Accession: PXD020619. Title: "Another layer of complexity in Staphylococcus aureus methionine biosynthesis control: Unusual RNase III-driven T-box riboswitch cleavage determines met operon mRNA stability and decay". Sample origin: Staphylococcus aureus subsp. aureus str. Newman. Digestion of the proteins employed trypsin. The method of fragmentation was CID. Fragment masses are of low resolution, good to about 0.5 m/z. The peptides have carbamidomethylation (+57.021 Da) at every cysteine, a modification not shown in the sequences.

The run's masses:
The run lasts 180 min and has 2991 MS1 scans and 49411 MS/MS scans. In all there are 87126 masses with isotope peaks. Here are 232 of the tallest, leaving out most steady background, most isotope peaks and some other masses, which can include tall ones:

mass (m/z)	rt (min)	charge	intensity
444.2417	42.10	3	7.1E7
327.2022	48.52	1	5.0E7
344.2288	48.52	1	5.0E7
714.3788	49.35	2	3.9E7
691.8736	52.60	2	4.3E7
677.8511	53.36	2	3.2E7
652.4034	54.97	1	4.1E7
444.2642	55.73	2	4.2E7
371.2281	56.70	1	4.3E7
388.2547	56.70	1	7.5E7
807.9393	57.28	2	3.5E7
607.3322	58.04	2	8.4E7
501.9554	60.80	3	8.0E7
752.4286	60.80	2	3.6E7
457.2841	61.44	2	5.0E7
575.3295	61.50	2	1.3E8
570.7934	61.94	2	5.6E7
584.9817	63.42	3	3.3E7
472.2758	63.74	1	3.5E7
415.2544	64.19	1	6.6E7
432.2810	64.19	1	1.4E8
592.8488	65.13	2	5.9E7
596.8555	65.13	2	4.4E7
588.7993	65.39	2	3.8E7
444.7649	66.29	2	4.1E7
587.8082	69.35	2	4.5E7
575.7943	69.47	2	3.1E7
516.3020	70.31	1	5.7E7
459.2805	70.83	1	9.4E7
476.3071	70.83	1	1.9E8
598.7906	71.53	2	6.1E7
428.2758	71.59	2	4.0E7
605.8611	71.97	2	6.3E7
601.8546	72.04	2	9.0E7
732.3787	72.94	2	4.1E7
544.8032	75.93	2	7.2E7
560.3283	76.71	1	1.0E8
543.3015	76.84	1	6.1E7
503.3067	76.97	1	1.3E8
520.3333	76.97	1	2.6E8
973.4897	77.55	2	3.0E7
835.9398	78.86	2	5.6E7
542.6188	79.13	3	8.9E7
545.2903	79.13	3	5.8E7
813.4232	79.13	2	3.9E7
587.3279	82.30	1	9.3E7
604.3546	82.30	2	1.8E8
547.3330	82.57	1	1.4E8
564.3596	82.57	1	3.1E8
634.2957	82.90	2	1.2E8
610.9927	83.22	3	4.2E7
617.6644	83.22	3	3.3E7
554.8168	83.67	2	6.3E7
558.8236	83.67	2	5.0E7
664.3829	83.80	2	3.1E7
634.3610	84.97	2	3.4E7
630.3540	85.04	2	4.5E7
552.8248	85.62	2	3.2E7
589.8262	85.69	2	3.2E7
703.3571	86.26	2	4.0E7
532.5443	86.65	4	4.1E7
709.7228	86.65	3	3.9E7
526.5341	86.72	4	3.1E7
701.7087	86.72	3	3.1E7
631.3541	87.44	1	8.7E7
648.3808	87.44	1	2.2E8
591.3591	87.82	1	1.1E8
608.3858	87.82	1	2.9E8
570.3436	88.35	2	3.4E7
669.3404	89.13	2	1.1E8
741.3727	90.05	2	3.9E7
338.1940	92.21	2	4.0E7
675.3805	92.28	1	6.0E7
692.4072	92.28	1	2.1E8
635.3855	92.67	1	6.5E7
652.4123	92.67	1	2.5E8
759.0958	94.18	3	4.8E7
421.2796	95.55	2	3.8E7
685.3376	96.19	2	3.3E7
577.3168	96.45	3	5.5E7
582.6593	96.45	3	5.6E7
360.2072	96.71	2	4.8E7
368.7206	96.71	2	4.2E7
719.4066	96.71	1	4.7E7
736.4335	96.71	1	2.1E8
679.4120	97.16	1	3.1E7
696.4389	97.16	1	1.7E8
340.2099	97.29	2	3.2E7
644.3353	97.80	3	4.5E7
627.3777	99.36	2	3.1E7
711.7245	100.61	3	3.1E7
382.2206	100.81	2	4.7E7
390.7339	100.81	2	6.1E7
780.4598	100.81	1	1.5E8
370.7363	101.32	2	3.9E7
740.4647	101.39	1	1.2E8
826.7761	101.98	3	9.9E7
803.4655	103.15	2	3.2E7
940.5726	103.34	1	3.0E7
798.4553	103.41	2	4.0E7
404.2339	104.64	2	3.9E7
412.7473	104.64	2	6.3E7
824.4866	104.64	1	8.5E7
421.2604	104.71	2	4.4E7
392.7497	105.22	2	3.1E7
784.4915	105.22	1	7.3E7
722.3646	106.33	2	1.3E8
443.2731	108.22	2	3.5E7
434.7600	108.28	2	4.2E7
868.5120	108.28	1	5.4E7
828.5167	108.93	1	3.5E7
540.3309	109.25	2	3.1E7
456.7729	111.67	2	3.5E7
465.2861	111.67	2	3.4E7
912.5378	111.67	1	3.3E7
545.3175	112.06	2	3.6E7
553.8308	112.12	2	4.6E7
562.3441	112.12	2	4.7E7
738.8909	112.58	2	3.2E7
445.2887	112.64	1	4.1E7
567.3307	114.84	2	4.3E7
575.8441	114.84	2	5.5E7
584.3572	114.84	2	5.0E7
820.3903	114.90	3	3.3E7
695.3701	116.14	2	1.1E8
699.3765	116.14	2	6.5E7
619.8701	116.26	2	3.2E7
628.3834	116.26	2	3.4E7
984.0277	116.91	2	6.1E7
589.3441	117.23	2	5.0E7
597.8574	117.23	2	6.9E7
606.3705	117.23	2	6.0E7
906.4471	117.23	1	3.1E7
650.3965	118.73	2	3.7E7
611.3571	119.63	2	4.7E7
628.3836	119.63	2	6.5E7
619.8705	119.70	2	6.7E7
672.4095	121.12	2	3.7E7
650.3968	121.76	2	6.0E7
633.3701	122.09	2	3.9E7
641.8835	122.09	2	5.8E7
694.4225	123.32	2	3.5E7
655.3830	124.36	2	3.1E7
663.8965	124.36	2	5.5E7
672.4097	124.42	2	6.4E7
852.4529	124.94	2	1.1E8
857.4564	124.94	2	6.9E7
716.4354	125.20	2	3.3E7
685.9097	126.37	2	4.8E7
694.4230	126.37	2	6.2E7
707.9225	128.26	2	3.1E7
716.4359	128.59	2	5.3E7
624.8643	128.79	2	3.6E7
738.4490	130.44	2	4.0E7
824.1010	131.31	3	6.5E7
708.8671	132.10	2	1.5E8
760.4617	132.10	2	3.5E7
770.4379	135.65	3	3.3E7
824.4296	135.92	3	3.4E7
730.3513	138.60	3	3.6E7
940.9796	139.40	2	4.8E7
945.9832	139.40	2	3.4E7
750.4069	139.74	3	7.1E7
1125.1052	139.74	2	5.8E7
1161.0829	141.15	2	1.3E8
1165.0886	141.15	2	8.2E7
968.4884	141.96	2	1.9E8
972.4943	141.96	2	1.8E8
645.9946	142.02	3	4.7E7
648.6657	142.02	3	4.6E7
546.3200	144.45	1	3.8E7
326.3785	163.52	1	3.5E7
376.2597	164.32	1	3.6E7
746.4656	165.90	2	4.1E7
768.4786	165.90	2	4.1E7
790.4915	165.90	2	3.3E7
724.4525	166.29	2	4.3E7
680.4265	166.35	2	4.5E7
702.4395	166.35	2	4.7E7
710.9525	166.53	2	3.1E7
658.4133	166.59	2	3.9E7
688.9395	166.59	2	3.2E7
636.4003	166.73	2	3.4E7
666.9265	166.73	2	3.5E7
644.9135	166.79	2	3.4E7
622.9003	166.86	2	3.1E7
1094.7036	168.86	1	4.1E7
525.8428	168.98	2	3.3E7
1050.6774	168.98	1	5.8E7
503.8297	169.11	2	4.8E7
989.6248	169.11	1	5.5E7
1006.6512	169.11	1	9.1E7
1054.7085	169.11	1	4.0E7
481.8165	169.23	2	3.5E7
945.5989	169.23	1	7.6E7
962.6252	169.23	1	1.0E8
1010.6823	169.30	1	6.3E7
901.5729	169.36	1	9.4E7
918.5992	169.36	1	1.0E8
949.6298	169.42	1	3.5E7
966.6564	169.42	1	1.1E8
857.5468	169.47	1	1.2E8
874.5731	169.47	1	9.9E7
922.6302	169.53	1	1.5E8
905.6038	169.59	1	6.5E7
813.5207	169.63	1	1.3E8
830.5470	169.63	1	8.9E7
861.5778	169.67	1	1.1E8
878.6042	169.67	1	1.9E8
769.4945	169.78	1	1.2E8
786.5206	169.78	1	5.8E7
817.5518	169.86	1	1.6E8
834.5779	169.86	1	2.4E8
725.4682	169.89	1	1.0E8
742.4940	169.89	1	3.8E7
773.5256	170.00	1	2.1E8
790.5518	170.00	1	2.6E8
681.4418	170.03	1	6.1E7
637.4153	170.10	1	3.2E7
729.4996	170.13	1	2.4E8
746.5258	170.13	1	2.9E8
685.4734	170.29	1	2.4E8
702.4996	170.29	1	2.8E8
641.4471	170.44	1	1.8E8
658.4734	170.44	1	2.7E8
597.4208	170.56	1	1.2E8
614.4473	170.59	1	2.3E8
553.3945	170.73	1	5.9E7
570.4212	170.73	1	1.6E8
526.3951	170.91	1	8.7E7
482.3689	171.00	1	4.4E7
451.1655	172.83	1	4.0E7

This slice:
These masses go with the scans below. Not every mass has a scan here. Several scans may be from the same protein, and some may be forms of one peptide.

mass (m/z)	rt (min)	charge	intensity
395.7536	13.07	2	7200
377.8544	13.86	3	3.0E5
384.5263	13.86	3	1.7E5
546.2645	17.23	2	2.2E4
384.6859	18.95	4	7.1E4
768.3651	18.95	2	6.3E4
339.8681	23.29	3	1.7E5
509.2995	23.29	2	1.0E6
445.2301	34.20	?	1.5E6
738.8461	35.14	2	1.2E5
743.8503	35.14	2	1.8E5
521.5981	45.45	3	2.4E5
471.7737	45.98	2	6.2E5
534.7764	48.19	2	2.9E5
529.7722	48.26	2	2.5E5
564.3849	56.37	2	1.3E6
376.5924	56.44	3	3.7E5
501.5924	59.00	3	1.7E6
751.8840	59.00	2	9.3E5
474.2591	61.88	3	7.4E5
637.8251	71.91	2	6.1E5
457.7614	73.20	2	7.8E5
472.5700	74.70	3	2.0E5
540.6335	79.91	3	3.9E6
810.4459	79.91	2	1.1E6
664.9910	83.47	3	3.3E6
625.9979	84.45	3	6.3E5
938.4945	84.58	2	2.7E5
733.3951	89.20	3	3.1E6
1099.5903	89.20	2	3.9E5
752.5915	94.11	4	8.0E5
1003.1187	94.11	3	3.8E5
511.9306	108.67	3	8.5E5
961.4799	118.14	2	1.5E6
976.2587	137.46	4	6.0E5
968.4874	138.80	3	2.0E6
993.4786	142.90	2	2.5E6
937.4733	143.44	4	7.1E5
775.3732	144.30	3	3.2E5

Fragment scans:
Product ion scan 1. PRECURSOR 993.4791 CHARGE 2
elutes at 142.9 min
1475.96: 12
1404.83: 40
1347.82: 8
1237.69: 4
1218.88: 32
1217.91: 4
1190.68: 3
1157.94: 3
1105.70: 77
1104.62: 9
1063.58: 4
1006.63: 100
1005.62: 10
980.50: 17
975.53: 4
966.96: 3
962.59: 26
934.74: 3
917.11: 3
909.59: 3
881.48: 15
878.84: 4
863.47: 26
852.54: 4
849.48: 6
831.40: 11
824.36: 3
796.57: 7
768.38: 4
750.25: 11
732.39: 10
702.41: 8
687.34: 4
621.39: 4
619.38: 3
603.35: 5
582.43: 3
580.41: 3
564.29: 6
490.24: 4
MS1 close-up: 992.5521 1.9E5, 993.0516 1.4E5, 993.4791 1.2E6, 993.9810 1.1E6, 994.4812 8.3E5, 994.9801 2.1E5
Best match: EMSYAGEIVPLSEMFFK[+8.0142] [99%]
Ions assigned: b5-H2O (564.29), y4 (580.41), b5 (582.43), b6-H2O (621.39), b7-H2O (750.25), b7 (768.38), y6 (796.57), b8-H2O (863.47), b8 (881.48), y7 (909.59), b9-H2O (962.59), b9 (980.50), y8 (1006.63), y9 (1105.70), b11 (1190.68), y10 (1218.88), y11 (1347.82), y12 (1404.83), y13 (1475.96)

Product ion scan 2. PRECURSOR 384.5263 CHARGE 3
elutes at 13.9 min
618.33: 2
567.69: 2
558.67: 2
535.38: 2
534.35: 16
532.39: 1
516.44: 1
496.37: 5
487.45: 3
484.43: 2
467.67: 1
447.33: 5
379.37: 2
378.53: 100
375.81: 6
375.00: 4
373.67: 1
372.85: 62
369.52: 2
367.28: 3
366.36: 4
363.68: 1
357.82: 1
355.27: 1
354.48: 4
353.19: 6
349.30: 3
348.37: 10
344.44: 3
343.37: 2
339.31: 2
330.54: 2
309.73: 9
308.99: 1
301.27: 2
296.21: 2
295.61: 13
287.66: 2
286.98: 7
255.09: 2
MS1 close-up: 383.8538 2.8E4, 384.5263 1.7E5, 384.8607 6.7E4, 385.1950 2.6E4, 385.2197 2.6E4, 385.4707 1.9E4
Best match: CGR[+10.0083]PHSVYR[+10.0083] [99%]
Ions assigned: b5++ (309.73), y2 (348.37), b6++ (353.19), parent-H2O+++ (378.53), y3 (447.33), y8++ (496.37), y4 (534.35), y4 isotope (535.38)

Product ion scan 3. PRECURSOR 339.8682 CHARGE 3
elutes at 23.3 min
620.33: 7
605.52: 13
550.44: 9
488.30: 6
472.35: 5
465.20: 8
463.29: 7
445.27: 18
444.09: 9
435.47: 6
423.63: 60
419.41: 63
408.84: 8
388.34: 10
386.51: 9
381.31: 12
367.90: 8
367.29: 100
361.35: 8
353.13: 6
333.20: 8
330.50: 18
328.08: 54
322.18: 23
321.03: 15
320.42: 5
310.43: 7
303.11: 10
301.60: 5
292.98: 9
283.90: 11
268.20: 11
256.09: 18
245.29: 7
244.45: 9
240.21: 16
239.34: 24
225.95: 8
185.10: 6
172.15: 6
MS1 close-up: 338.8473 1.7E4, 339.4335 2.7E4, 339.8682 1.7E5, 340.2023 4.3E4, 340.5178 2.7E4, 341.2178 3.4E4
Best match: GNAK[+8.0142]EELLK[+8.0142] [99%]
Ions assigned: b2 (172.15), y4++ (256.09), y2 (268.20), y5++ (320.42), y8+++ (321.03), y3 (381.31), y6++ (388.34), y7++ (423.63), b6-NH3 (620.33)

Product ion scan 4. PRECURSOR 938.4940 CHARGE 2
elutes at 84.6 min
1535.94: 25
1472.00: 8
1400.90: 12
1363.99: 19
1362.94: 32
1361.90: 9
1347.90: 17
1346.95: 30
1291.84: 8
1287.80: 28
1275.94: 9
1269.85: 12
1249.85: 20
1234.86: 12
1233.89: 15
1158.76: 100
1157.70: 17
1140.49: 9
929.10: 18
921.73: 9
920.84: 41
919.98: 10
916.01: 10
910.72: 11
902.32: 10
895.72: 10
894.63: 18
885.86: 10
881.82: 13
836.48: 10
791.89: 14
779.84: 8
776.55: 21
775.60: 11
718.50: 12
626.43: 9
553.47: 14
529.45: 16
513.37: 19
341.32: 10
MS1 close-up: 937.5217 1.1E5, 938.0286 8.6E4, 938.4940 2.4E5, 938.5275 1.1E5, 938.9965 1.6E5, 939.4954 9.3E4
Best match: LYQALEPLGDSK[+8.0142]PDWK[+8.0142] [99%]
Ions assigned: y2 (341.32), y4 (553.47), b6 (718.50), y6 (776.55), b8-H2O (910.72), y10 (1158.76), y11-H2O (1269.85), y11 (1287.80), y12 (1400.90), y13 (1472.00), b14 (1535.94)

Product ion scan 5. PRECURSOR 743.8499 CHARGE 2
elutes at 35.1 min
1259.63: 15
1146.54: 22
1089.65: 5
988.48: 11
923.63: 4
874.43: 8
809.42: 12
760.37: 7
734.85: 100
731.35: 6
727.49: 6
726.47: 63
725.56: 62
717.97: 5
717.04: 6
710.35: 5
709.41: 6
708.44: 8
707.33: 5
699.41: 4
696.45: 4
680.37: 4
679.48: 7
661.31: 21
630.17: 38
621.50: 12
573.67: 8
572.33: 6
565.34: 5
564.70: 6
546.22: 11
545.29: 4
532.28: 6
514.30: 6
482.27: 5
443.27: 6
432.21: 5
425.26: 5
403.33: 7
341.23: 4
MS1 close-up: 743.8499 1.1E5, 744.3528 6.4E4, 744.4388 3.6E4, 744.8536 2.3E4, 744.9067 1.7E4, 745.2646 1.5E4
Best match: QVIGTNNVDNCSR[+10.0083] [99%]
Ions assigned: b3 (341.23), y3 (432.21), b5-NH3 (482.27), y9++ (545.29), y4 (546.22), y10++ (573.67), y11-H2O++ (621.50), y11++ (630.17), y5 (661.31), a7 (699.41), parent-H2O++ (734.85), y6 (760.37), b8-NH3 (809.42), y7 (874.43), b9-H2O (923.63), y8 (988.48), y9 (1089.65), y10 (1146.54), y11 (1259.63)

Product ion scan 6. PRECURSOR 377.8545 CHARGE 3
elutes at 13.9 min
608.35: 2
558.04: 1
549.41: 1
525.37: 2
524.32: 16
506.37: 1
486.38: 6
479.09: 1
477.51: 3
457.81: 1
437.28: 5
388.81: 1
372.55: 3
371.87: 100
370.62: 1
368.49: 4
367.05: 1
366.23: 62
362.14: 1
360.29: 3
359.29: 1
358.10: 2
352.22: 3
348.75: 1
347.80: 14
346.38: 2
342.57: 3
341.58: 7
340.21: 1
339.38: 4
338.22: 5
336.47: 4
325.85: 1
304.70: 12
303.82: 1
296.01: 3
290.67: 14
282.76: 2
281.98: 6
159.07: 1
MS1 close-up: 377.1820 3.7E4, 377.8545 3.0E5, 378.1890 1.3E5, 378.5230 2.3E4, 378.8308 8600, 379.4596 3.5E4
Best match: CGRPHSVYR [99%]
Ions assigned: b5++ (304.70), y2 (338.22), parent-H2O+++ (371.87), y3 (437.28), y8++ (486.38), y4 (524.32), y4 isotope (525.37)

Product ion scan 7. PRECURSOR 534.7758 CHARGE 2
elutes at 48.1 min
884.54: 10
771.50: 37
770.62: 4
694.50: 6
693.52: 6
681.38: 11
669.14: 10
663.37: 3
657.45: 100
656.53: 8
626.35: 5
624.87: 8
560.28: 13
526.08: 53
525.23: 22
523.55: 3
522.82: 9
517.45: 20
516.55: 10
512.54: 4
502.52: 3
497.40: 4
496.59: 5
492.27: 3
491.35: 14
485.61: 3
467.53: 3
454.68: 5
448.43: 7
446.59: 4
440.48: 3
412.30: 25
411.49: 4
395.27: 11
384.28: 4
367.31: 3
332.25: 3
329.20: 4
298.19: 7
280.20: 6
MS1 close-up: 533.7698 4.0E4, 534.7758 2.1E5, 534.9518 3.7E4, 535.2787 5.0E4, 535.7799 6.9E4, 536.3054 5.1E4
Best match: SPLNPNNFR[+10.0083] [99%]
Ions assigned: b3-H2O (280.20), b3 (298.19), y5++ (329.20), y2 (332.25), a4 (384.28), b4-NH3 (395.27), b4 (412.30), b5-H2O or y8++ (491.35), parent-H2O++ (526.08), y4 (560.28), y5 (657.45), y6 (771.50), y7 or b8 (884.54)

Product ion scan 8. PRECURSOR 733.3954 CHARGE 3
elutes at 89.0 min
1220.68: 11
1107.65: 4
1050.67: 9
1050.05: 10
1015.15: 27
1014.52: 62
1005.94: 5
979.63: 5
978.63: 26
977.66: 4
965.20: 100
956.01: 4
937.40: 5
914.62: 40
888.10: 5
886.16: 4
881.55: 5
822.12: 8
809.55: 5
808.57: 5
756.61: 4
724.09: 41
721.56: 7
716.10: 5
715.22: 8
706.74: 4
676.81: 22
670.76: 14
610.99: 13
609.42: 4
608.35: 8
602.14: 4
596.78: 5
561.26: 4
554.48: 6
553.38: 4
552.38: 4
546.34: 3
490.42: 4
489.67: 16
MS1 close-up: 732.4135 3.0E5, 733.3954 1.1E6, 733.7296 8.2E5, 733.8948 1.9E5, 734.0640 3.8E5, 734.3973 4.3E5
Best match: VAVTGQMHGPELPNTIEVLGK[+8.0142] [99%]
Ions assigned: b10++ or y9++ (489.67), y10++ (546.34), y5 (553.38), b11++ (554.48), b12++ or y11++ (610.99), y19+++ (676.81), y14++ (756.61), y15++ (822.12), y16++ (886.16), b17++ (888.10), y17++ (914.62), y18-H2O++ (956.01), y18++ (965.20), y9 (978.63), y9 isotope (979.63), y19++ (1014.52), y20++ (1050.05), b11 (1107.65), b12 or y11 (1220.68)

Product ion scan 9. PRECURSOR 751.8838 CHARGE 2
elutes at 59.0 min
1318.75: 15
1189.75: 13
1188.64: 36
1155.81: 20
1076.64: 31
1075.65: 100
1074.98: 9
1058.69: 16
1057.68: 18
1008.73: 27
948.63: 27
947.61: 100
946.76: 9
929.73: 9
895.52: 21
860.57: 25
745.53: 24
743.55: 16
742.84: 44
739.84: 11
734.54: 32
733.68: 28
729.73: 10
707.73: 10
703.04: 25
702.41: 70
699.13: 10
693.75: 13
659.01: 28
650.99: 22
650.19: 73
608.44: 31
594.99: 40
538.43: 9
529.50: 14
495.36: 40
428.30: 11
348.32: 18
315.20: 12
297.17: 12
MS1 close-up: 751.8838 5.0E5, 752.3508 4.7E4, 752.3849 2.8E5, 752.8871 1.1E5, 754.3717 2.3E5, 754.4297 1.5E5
Best match: VSQIQSDHLFYR[+10.0083] [99%]
Ions assigned: b3-H2O (297.17), b3 (315.20), y2 (348.32), b4 (428.30), y3 (495.36), y8-H2O++ (529.50), b5-H2O (538.43), y9++ (594.99), y4 (608.44), y10++ (659.01), y11++ (702.41), parent-H2O++ (742.84), y5 (745.53), y6 (860.57), b8 (895.52), y7 (947.61), y7 isotope (948.63), b9 (1008.73), y8-H2O (1057.68), y8 (1075.65), y8 isotope (1076.64), b10 (1155.81), y9 (1188.64), y9 isotope (1189.75), b11 (1318.75)

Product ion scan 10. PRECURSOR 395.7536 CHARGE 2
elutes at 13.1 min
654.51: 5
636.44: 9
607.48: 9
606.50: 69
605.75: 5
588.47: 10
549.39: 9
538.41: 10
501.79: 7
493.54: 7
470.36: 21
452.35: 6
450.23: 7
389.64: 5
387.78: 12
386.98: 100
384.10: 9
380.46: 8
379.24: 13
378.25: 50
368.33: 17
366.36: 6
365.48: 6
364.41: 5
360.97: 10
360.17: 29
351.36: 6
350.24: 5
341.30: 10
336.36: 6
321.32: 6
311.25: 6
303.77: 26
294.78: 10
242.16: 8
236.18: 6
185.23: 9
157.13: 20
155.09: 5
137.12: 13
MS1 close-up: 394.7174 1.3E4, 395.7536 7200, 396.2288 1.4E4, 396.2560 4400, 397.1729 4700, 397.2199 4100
Best match: ALK[+8.0142]EVSK[+8.0142] [99%]
Ions assigned: y1-H2O (137.12), y1 (155.09), a2 (157.13), b2 (185.23), y2 (242.16), y5++ (303.77), b3 (321.32), y3 (341.30), parent-H2O++ (386.98), b4 (450.23), y4-H2O (452.35), y4 (470.36), b5 (549.39), y5-H2O (588.47), y5 (606.50), y5 isotope (607.48), b6 (636.44)

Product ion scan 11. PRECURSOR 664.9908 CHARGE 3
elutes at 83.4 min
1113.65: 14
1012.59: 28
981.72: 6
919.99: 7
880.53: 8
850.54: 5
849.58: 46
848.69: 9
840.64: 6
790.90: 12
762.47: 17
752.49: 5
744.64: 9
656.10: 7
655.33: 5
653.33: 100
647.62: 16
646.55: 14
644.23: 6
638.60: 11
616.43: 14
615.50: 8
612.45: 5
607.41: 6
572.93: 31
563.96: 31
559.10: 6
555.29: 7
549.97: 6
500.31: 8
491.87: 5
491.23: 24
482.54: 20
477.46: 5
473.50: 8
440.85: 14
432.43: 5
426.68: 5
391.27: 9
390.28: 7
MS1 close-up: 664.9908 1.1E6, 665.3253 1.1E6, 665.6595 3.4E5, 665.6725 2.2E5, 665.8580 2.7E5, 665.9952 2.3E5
Best match: FR[+10.0083]VPQNQTYSFDDMVK[+8.0142] [99%]
Ions assigned: b7++ (440.85), b8++ (491.23), y4 (500.31), b9-H2O++ (563.96), b9++ (572.93), b10-H2O++ (607.41), y10-H2O++ (612.45), y5 (615.50), b10++ or y15+++ (616.43), b5 (638.60), b6 (752.49), y6 (762.47), y13++ (790.90), y14++ (840.64), y7 (849.58), y7 isotope (850.54), b7 (880.53), b15++ (919.99), b8 (981.72), y8 (1012.59), y9 (1113.65)

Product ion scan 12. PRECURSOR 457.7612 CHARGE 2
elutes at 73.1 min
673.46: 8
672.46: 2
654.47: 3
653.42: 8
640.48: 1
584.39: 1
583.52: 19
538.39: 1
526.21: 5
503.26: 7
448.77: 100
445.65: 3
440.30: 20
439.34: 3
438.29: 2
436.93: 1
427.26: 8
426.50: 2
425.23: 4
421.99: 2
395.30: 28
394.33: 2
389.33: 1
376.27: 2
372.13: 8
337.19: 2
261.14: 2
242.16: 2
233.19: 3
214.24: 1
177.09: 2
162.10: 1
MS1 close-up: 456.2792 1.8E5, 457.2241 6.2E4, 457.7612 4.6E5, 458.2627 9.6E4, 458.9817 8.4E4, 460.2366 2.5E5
Best match: QLFMPIR[+10.0083] [95%]
Ions assigned: y5++ (337.19), b3-NH3 (372.13), y3 (395.30), parent-H2O++ (448.77), b4-NH3 (503.26), y4 (526.21), y5 (673.46)

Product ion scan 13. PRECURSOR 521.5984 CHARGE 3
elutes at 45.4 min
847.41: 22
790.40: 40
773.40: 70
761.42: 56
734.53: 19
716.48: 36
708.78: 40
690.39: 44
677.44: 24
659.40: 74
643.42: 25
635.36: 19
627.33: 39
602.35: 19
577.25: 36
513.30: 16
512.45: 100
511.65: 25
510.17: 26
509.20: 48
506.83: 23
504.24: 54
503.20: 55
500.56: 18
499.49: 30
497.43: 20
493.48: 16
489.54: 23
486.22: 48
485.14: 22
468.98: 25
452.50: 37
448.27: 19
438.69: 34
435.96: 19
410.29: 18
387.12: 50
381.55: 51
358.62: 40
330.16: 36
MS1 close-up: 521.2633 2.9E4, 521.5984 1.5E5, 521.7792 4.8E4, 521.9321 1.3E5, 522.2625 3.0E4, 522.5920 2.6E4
Best match: IAHAYAYGGPNMAVK [99%]
Ions assigned: y7++ (358.62), y8++ (387.12), y4 (448.27), y9++ (468.98), b6 (627.33), y6 (659.40), b14++ (708.78), y7 (716.48), y8 (773.40), b7 (790.40), b8 (847.41)

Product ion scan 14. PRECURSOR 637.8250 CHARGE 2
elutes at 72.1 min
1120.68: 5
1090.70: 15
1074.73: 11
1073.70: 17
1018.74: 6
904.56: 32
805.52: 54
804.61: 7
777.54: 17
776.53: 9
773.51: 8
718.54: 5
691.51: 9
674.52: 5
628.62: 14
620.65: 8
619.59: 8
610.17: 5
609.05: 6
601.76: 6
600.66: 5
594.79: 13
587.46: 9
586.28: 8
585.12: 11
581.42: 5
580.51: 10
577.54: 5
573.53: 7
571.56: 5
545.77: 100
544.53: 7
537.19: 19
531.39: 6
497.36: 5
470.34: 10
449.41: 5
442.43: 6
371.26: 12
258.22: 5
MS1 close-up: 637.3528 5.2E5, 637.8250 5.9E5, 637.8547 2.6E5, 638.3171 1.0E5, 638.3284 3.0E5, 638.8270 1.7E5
Best match: LAWVNNQYMK[+8.0142] [99%]
Ions assigned: b3 (371.26), a4 (442.43), y3 (449.41), b4 (470.34), y8++ (545.77), y4 (577.54), y5-NH3 (674.52), y5 (691.51), y6 (805.52), y7 (904.56), y8-NH3 (1073.70), y8-NH3 isotope (1074.73), y8 (1090.70), b9 (1120.68)

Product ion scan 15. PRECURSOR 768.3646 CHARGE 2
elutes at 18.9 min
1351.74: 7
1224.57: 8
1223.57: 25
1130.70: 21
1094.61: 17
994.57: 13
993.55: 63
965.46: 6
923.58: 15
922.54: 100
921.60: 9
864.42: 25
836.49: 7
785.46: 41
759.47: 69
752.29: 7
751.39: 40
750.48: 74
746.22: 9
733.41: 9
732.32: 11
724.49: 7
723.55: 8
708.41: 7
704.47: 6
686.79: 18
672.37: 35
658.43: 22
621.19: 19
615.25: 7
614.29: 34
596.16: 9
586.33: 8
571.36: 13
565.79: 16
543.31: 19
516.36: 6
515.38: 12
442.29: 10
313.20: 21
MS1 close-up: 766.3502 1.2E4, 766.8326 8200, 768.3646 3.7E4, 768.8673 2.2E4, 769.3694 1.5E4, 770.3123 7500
Best match: YGGQHAHLTEEQR[+10.0083] [99%]
Ions assigned: y2 (313.20), y3 (442.29), a5 (515.38), b5 (543.31), y9++ (565.79), y4 (571.36), a6 (586.33), b6 (614.29), b6 isotope (615.25), y11++ (658.43), y5 (672.37), y12++ (686.79), parent-H2O++ (759.47), y6 (785.46), a8 (836.49), b8 (864.42), y7 (922.54), y7 isotope (923.58), b9 (965.46), y8 (993.55), y8 isotope (994.57), b10 (1094.61), y9 (1130.70), b11 (1223.57), b11 isotope (1224.57), b12 (1351.74)

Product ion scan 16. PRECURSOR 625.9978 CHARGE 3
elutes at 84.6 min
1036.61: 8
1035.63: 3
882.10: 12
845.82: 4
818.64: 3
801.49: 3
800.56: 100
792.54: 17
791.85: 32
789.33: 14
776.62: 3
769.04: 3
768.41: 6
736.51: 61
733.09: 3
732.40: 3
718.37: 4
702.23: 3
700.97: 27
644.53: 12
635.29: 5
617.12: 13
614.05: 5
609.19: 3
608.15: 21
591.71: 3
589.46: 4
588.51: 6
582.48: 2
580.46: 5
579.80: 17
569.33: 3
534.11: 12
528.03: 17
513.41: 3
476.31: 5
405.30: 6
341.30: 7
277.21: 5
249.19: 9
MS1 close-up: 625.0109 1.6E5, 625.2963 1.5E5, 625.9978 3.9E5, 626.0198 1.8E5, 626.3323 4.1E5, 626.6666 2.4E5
Best match: LYQALEPLGDSKLDWK [90%]
Ions assigned: a2 (249.19), b2 (277.21), b3 (405.30), b4 (476.31), y14+++ (534.11), y10++ (579.80), y11++ (644.53), y12++ (700.97), b6 (718.37), y13++ (736.51), y6 (776.62), y14-H2O++ or y14-NH3++ (791.85), y14++ (800.56), y15++ (882.10)

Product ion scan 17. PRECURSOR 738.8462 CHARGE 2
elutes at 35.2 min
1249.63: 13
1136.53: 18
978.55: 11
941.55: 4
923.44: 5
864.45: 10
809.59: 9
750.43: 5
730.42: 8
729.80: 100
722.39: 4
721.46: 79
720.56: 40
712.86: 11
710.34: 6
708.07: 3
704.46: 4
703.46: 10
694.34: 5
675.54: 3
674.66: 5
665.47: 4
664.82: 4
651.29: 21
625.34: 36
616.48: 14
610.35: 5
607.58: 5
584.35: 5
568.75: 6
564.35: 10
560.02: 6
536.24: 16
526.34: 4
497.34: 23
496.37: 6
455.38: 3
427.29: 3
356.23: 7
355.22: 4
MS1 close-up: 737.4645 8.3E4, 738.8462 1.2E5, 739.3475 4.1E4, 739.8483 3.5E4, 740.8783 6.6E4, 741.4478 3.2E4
Compared with scan 5, this peptide measures about 10.01 Da lighter. Shifted by that mass: that scan's y4 to 536.24, y5 to 651.29, y6 to 750.43, y7 to 864.45, y8 to 978.55.
Best match: QVIGTNNVDNCSR [99%]
Ions assigned: y4 (536.24), y10++ (568.75), y11-H2O++ (616.48), y11++ (625.34), y5 (651.29), b7-NH3 (710.34), parent-H2O++ (729.80), y6 (750.43), b8-NH3 (809.59), y7 (864.45), b9-H2O (923.44), b9 (941.55), y8 (978.55), y10 (1136.53), y11 (1249.63)

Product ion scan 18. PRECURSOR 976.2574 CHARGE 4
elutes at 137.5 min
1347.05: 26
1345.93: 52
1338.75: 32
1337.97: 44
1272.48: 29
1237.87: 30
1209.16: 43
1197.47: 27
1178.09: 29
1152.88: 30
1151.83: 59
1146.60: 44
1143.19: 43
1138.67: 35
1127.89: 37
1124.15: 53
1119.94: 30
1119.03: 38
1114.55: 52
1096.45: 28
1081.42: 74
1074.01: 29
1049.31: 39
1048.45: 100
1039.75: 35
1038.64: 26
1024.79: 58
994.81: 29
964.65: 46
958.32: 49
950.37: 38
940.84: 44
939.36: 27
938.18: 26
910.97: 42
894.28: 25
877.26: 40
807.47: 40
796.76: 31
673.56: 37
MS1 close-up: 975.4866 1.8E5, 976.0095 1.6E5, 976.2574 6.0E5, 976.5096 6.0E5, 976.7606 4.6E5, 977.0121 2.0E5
Best match: unknown

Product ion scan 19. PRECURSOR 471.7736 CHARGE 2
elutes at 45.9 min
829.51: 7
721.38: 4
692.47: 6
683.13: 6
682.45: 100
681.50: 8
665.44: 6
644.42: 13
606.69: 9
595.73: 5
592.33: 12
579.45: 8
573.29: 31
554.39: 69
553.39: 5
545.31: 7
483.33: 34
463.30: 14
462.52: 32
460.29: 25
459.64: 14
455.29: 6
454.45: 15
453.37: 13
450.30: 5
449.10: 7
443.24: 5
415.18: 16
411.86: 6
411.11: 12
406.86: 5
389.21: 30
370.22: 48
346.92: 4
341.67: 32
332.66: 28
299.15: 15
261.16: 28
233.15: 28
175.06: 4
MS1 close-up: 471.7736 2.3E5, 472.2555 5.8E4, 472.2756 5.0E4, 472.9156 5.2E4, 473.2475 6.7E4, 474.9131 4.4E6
Best match: IFQAIANR[+10.0083] [99%]
Ions assigned: a2 (233.15), b2 (261.16), y2 (299.15), y6++ (341.67), y3 (370.22), b3 (389.21), y7++ (415.18), b4-NH3 (443.24), b4 (460.29), parent-H2O++ (462.52), y4 (483.33), a5 (545.31), y5 (554.39), b5 (573.29), b6 (644.42), y6-NH3 (665.44), y6 (682.45), y7 (829.51)

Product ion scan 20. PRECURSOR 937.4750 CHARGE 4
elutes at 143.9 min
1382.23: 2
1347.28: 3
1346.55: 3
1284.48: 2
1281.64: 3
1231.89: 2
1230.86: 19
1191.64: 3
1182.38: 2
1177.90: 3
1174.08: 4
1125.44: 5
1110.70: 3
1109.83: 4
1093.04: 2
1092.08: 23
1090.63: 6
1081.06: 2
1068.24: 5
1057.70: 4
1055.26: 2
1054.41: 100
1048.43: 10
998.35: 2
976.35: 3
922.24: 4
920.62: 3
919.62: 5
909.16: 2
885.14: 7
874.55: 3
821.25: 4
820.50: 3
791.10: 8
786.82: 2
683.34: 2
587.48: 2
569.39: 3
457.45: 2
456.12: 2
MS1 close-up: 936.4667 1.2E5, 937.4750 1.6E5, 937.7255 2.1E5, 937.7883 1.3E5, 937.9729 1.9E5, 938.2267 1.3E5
Best match: QVFVIPGNEAMTPIAEVHTEISEPDHQAILDFAK [90%]
Ions assigned: b5-H2O (569.39), b5 (587.48), y29-H2O+++ (1048.43), y29+++ (1054.41), y30+++ (1092.08), y22++ (1230.86), y25++ (1382.23)

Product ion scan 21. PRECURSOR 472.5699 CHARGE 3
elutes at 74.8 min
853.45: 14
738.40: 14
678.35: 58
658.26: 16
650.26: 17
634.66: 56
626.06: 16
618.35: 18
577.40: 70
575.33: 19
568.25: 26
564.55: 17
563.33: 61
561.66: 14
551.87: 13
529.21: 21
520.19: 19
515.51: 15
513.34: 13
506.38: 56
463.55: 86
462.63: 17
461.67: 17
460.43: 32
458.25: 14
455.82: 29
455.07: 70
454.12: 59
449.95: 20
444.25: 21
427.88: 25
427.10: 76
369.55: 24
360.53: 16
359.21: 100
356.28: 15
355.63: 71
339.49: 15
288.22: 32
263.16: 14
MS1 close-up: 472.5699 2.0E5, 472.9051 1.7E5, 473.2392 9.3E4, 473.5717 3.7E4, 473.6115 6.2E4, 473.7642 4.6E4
Best match: FDKSPYDGFAIR [99%]
Ions assigned: b2 (263.16), y2 (288.22), y3 (359.21), b6++ (369.55), b7++ (427.10), b8++ (455.82), y4 (506.38), y9++ (513.34), b9-H2O++ (520.19), b9++ (529.21), y5 (563.33), b5 (575.33), y10++ (577.40), y11++ (634.66), y6 (678.35), b6 (738.40), b7 (853.45)

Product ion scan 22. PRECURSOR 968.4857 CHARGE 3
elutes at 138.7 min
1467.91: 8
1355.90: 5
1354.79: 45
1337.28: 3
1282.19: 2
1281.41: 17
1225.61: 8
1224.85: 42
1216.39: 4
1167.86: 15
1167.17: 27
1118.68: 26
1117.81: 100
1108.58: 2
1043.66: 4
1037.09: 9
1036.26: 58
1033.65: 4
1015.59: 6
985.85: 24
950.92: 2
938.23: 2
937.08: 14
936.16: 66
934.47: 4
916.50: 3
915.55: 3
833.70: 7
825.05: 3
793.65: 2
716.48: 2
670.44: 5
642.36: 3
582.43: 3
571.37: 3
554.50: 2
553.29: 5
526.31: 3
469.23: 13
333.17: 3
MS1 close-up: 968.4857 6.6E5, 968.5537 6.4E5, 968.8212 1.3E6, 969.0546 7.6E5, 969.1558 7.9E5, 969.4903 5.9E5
Best match: VGGELDVYTVPELEEVLTPMRQDGTR [90%]
Ions assigned: y3 (333.17), b6-H2O (553.29), b6 (571.37), b7 (670.44), b8 (833.70), b9 (934.47), y16++ (936.16), y17++ (985.85), b10-H2O (1015.59), b10 (1033.65), y18++ (1036.26), y9-H2O (1043.66), y19++ (1117.81), y20++ (1167.17), y21++ (1224.85), y22++ (1281.41), b13-H2O (1354.79), b13-H2O isotope (1355.90)

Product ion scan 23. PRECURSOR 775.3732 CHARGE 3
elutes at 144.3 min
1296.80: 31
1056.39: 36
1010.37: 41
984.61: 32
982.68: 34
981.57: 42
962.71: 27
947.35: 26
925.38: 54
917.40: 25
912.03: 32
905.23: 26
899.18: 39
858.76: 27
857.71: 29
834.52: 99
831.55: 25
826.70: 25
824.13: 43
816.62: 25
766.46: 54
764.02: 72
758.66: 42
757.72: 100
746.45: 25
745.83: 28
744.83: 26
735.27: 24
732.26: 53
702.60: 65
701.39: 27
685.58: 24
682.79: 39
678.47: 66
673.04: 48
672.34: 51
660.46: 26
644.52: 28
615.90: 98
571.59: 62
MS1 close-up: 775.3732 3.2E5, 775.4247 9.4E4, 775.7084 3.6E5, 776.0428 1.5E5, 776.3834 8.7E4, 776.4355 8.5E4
Best match: VSLNDGDPFTIALFGVDSDADR [60%]
Ions assigned: b11-H2O++ (571.59), b12++ (615.90), y6-H2O (660.46), b13++ (672.34), y6 (678.47), b7 (701.39), b14++ (745.83), y14++ (764.02), y8-H2O (816.62), b16++ (824.13), y8 (834.52), b18++ (925.38), y18-H2O++ (947.35), y9 (981.57)

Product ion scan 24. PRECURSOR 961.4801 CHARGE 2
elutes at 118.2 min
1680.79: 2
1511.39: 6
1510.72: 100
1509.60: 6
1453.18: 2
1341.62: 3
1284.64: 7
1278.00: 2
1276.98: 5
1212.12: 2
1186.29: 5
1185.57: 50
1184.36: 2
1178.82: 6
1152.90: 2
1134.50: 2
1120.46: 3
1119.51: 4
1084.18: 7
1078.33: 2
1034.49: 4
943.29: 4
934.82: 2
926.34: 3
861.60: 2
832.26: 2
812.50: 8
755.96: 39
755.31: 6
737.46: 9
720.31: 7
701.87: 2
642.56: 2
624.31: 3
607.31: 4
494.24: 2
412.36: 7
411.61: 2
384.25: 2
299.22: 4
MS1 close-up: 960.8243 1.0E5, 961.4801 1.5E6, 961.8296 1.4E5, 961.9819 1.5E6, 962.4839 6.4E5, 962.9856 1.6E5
Best match: ANLIPEVPSEEDLSWGR[+10.0083] [90%]
Ions assigned: b3 (299.22), a4 (384.25), b4 (412.36), b7-NH3 (720.31), b7 (737.46), y13++ (755.96), y14++ (812.50), y10 (1185.57), y11 (1284.64), y13 (1510.72), b15 (1680.79)

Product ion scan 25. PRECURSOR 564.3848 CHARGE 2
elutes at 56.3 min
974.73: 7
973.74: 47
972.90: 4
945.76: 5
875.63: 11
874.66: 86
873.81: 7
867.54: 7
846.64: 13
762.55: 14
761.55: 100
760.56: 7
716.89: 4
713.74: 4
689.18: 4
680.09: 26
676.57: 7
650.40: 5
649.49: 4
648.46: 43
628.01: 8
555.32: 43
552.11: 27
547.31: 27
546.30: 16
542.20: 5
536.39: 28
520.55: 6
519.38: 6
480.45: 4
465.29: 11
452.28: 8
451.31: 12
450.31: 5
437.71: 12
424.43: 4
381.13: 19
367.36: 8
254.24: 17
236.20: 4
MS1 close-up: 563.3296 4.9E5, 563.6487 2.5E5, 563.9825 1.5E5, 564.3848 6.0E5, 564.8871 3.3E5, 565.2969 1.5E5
Best match: R[+10.0083]ATIPVLIVK[+8.0142] [99%]
Ions assigned: y2-H2O (236.20), y2 (254.24), y3 (367.36), a4 (424.43), y4 (480.45), parent-H2O++ (555.32), b6 (648.46), b6 isotope (649.49), y6 (676.57), b7 (761.55), b7 isotope (762.55), a8 (846.64), b8 (874.66), b8 isotope (875.63), a9 (945.76), b9 (973.74), b9 isotope (974.73)

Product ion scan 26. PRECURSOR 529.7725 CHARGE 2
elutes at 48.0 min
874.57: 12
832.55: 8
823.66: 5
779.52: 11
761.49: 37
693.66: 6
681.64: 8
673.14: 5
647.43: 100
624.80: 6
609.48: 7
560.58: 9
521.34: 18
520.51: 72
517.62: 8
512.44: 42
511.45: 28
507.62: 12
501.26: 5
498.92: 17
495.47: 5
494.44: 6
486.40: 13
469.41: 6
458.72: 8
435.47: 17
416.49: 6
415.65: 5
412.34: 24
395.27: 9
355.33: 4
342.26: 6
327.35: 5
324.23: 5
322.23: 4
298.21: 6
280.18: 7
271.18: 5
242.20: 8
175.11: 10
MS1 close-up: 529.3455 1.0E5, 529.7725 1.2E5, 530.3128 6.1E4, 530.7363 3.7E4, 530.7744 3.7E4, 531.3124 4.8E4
Relative to scan 7, the neutral mass is about 10.01 Da lighter. The peaks in common include that scan's b3 and b4. Shifted by that mass, divided by the ion's charge: scan 7's y2 to 322.23, y5 to 647.43, y5++ to 324.23, y6 to 761.49.
Best match: SPLNPNNFR [99%]
Ions assigned: y1 (175.11), b3-H2O (280.18), b3 (298.21), y2 (322.23), y5++ (324.23), b4-NH3 (395.27), b4 (412.34), y8++ (486.40), parent-H2O++ (520.51), y5 (647.43), y6 (761.49), y7 (874.57)

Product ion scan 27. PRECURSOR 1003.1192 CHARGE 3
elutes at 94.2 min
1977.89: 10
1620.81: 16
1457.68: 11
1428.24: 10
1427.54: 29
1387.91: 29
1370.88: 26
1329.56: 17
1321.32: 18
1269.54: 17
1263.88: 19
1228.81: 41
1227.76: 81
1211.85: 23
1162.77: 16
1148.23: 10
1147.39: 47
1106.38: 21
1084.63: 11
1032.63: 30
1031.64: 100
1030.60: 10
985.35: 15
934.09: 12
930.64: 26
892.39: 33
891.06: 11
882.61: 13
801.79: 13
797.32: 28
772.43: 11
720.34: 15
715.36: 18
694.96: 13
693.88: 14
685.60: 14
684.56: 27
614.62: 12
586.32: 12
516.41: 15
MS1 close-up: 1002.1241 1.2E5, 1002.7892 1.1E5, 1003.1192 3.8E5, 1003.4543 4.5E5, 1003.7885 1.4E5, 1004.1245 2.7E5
Best match: AFDHDEGPNTGGMGAYCPVPHISDDVLK[+8.0142] [99%]
Ions assigned: y9++ (516.41), b5 (586.32), y11++ (614.62), y6 (684.56), y6 isotope (685.60), b14++ (693.88), b6 (715.36), b15-H2O++ (720.34), b7 (772.43), y7 (797.32), b17++ (891.06), y25+++ (892.39), b18-H2O++ or y26+++ (930.64), y17++ (934.09), y9 (1031.64), y9 isotope (1032.63), b10 (1084.63), b21++ (1106.38), y22++ (1147.39), b22++ (1162.77), y23++ (1211.85), y11 (1227.76), y11 isotope (1228.81), b24++ (1263.88), y24++ (1269.54), b25++ (1321.32), b13 (1329.56), b26++ (1370.88), y12 (1387.91), b27++ (1427.54), b15 (1457.68), b16 (1620.81)

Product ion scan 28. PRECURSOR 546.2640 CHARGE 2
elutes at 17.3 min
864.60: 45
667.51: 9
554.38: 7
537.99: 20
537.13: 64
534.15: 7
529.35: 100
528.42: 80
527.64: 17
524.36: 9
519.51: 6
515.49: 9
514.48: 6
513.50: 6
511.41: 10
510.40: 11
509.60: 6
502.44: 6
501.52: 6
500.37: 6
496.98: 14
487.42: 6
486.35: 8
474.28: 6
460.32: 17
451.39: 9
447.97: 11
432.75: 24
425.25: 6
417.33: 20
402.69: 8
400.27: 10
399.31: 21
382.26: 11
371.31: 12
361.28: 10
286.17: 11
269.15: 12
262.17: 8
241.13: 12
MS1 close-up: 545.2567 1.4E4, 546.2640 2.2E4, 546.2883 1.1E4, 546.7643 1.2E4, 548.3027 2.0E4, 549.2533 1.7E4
Best match: GDDHISNTPK[+8.0142] [55%]
Ions assigned: y7++ (402.69), b4 (425.25), y8-H2O++ (451.39), y8++ or b9-H2O++ (460.32), parent-H2O++ (537.13), y5 (554.38), y6 (667.51)

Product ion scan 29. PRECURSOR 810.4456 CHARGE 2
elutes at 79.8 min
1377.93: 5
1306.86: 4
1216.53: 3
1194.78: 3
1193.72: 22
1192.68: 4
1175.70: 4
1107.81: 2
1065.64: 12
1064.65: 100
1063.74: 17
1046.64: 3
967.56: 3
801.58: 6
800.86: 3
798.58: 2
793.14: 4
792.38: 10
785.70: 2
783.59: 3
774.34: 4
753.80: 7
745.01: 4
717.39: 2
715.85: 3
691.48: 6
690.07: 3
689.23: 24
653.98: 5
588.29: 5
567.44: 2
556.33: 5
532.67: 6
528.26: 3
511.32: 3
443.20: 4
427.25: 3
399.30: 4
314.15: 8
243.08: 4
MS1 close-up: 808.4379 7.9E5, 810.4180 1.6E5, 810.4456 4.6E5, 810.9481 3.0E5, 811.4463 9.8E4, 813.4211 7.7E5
Best match: LEALEPFESAEIK[+8.0142]K[+8.0142] [99%]
Ions assigned: b2 (243.08), b3 (314.15), a4 (399.30), b4 (427.25), a5 (528.26), b5 (556.33), y11++ (653.98), y12++ (689.23), y6 (691.48), parent-H2O++ (801.58), y8 (967.56), y9-H2O (1046.64), y9 (1064.65), y9 isotope (1065.64), y10-H2O (1175.70), y10 (1193.72), y10 isotope (1194.78), b11 (1216.53), y11 (1306.86), y12 (1377.93)

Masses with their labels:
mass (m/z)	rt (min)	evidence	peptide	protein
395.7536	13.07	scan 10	ALK[+8.0142]EVSK[+8.0142]	Universal stress protein family protein (A0A0H3K8R0)
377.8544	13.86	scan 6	CGRPHSVYR	rpsZ
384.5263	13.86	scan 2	CGR[+10.0083]PHSVYR[+10.0083]	rpsZ
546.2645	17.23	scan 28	GDDHISNTPK[+8.0142] (uncertain)	gltX, if the peptide is right
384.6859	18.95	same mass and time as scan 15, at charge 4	YGGQHAHLTEEQR[+10.0083]	gltX
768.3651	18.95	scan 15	YGGQHAHLTEEQR[+10.0083]	gltX
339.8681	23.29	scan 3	GNAK[+8.0142]EELLK[+8.0142]	Universal stress protein family protein (A0A0H3K8R0)
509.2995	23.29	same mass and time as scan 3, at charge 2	GNAK[+8.0142]EELLK[+8.0142]	Universal stress protein family protein (A0A0H3K8R0)
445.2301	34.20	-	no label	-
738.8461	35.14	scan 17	QVIGTNNVDNCSR	SAV2309 (or a close relative)
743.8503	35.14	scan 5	QVIGTNNVDNCSR[+10.0083]	SAV2309 (or a close relative)
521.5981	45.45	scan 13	IAHAYAYGGPNMAVK	Cell envelope-related transcriptional attenuator (A0A0H3KIE3)
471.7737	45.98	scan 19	IFQAIANR[+10.0083]	SAV2309 (or a close relative)
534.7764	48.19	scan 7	SPLNPNNFR[+10.0083]	SAV2309 (or a close relative)
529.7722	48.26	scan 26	SPLNPNNFR	SAV2309 (or a close relative)
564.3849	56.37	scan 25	R[+10.0083]ATIPVLIVK[+8.0142]	Universal stress protein family protein (A0A0H3K8R0)
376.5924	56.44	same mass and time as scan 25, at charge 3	R[+10.0083]ATIPVLIVK[+8.0142]	Universal stress protein family protein (A0A0H3K8R0)
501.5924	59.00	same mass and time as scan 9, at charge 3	VSQIQSDHLFYR[+10.0083]	purD
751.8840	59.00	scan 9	VSQIQSDHLFYR[+10.0083]	purD
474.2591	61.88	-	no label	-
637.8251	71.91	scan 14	LAWVNNQYMK[+8.0142]	gltX
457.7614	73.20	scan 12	QLFMPIR[+10.0083]	gltX
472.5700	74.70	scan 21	FDKSPYDGFAIR	moeA
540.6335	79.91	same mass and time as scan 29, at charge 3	LEALEPFESAEIK[+8.0142]K[+8.0142]	gltX
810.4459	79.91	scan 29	LEALEPFESAEIK[+8.0142]K[+8.0142]	gltX
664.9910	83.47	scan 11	FR[+10.0083]VPQNQTYSFDDMVK[+8.0142]	gltX
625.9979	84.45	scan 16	LYQALEPLGDSKLDWK	a variant or close relative of SAV2309
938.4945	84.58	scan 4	LYQALEPLGDSK[+8.0142]PDWK[+8.0142]	SAV2309 (or a close relative)
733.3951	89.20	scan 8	VAVTGQMHGPELPNTIEVLGK[+8.0142]	gltX
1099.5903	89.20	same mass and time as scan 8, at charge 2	VAVTGQMHGPELPNTIEVLGK[+8.0142]	gltX
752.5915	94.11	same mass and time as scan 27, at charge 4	AFDHDEGPNTGGMGAYCPVPHISDDVLK[+8.0142]	purD
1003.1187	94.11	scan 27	AFDHDEGPNTGGMGAYCPVPHISDDVLK[+8.0142]	purD
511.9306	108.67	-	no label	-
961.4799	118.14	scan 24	ANLIPEVPSEEDLSWGR[+10.0083]	gltX
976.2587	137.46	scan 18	no label	-
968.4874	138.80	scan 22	VGGELDVYTVPELEEVLTPMRQDGTR	rsbV
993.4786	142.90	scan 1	EMSYAGEIVPLSEMFFK[+8.0142]	gltX
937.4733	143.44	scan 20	QVFVIPGNEAMTPIAEVHTEISEPDHQAILDFAK	a variant or close relative of purD
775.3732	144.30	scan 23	VSLNDGDPFTIALFGVDSDADR (uncertain)	Cell envelope-related transcriptional attenuator (A0A0H3KIE3), if the peptide is right

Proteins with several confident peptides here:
- Scans 1, 8, 11, 12, 14, 15, 24 and 29: 8 peptides of Glutamate--tRNA ligase (gltX, A6QEI0). These scans cover residues 131-143, 157-172, 321-330, 348-364, 373-389, 418-431 and 446-473 of its 484 residues. Scan 28 may belong here too.
- Scans 3, 10 and 25: 3 peptides of Universal stress protein family protein (NWMN_1600, A0A0H3K8R0). These scans cover residues 18-24, 85-93 and 128-137 of its 137 residues.
- Scans 4, 5, 7, 16, 17, 19 and 26: 5 peptides of Putative formate dehydrogenase SAV2309 (SAV2309, Q931G2) or of its close relatives.
- Scans 9, 20 and 27: 3 peptides of Phosphoribosylamine--glycine ligase (purD, P65895) or of its close relatives.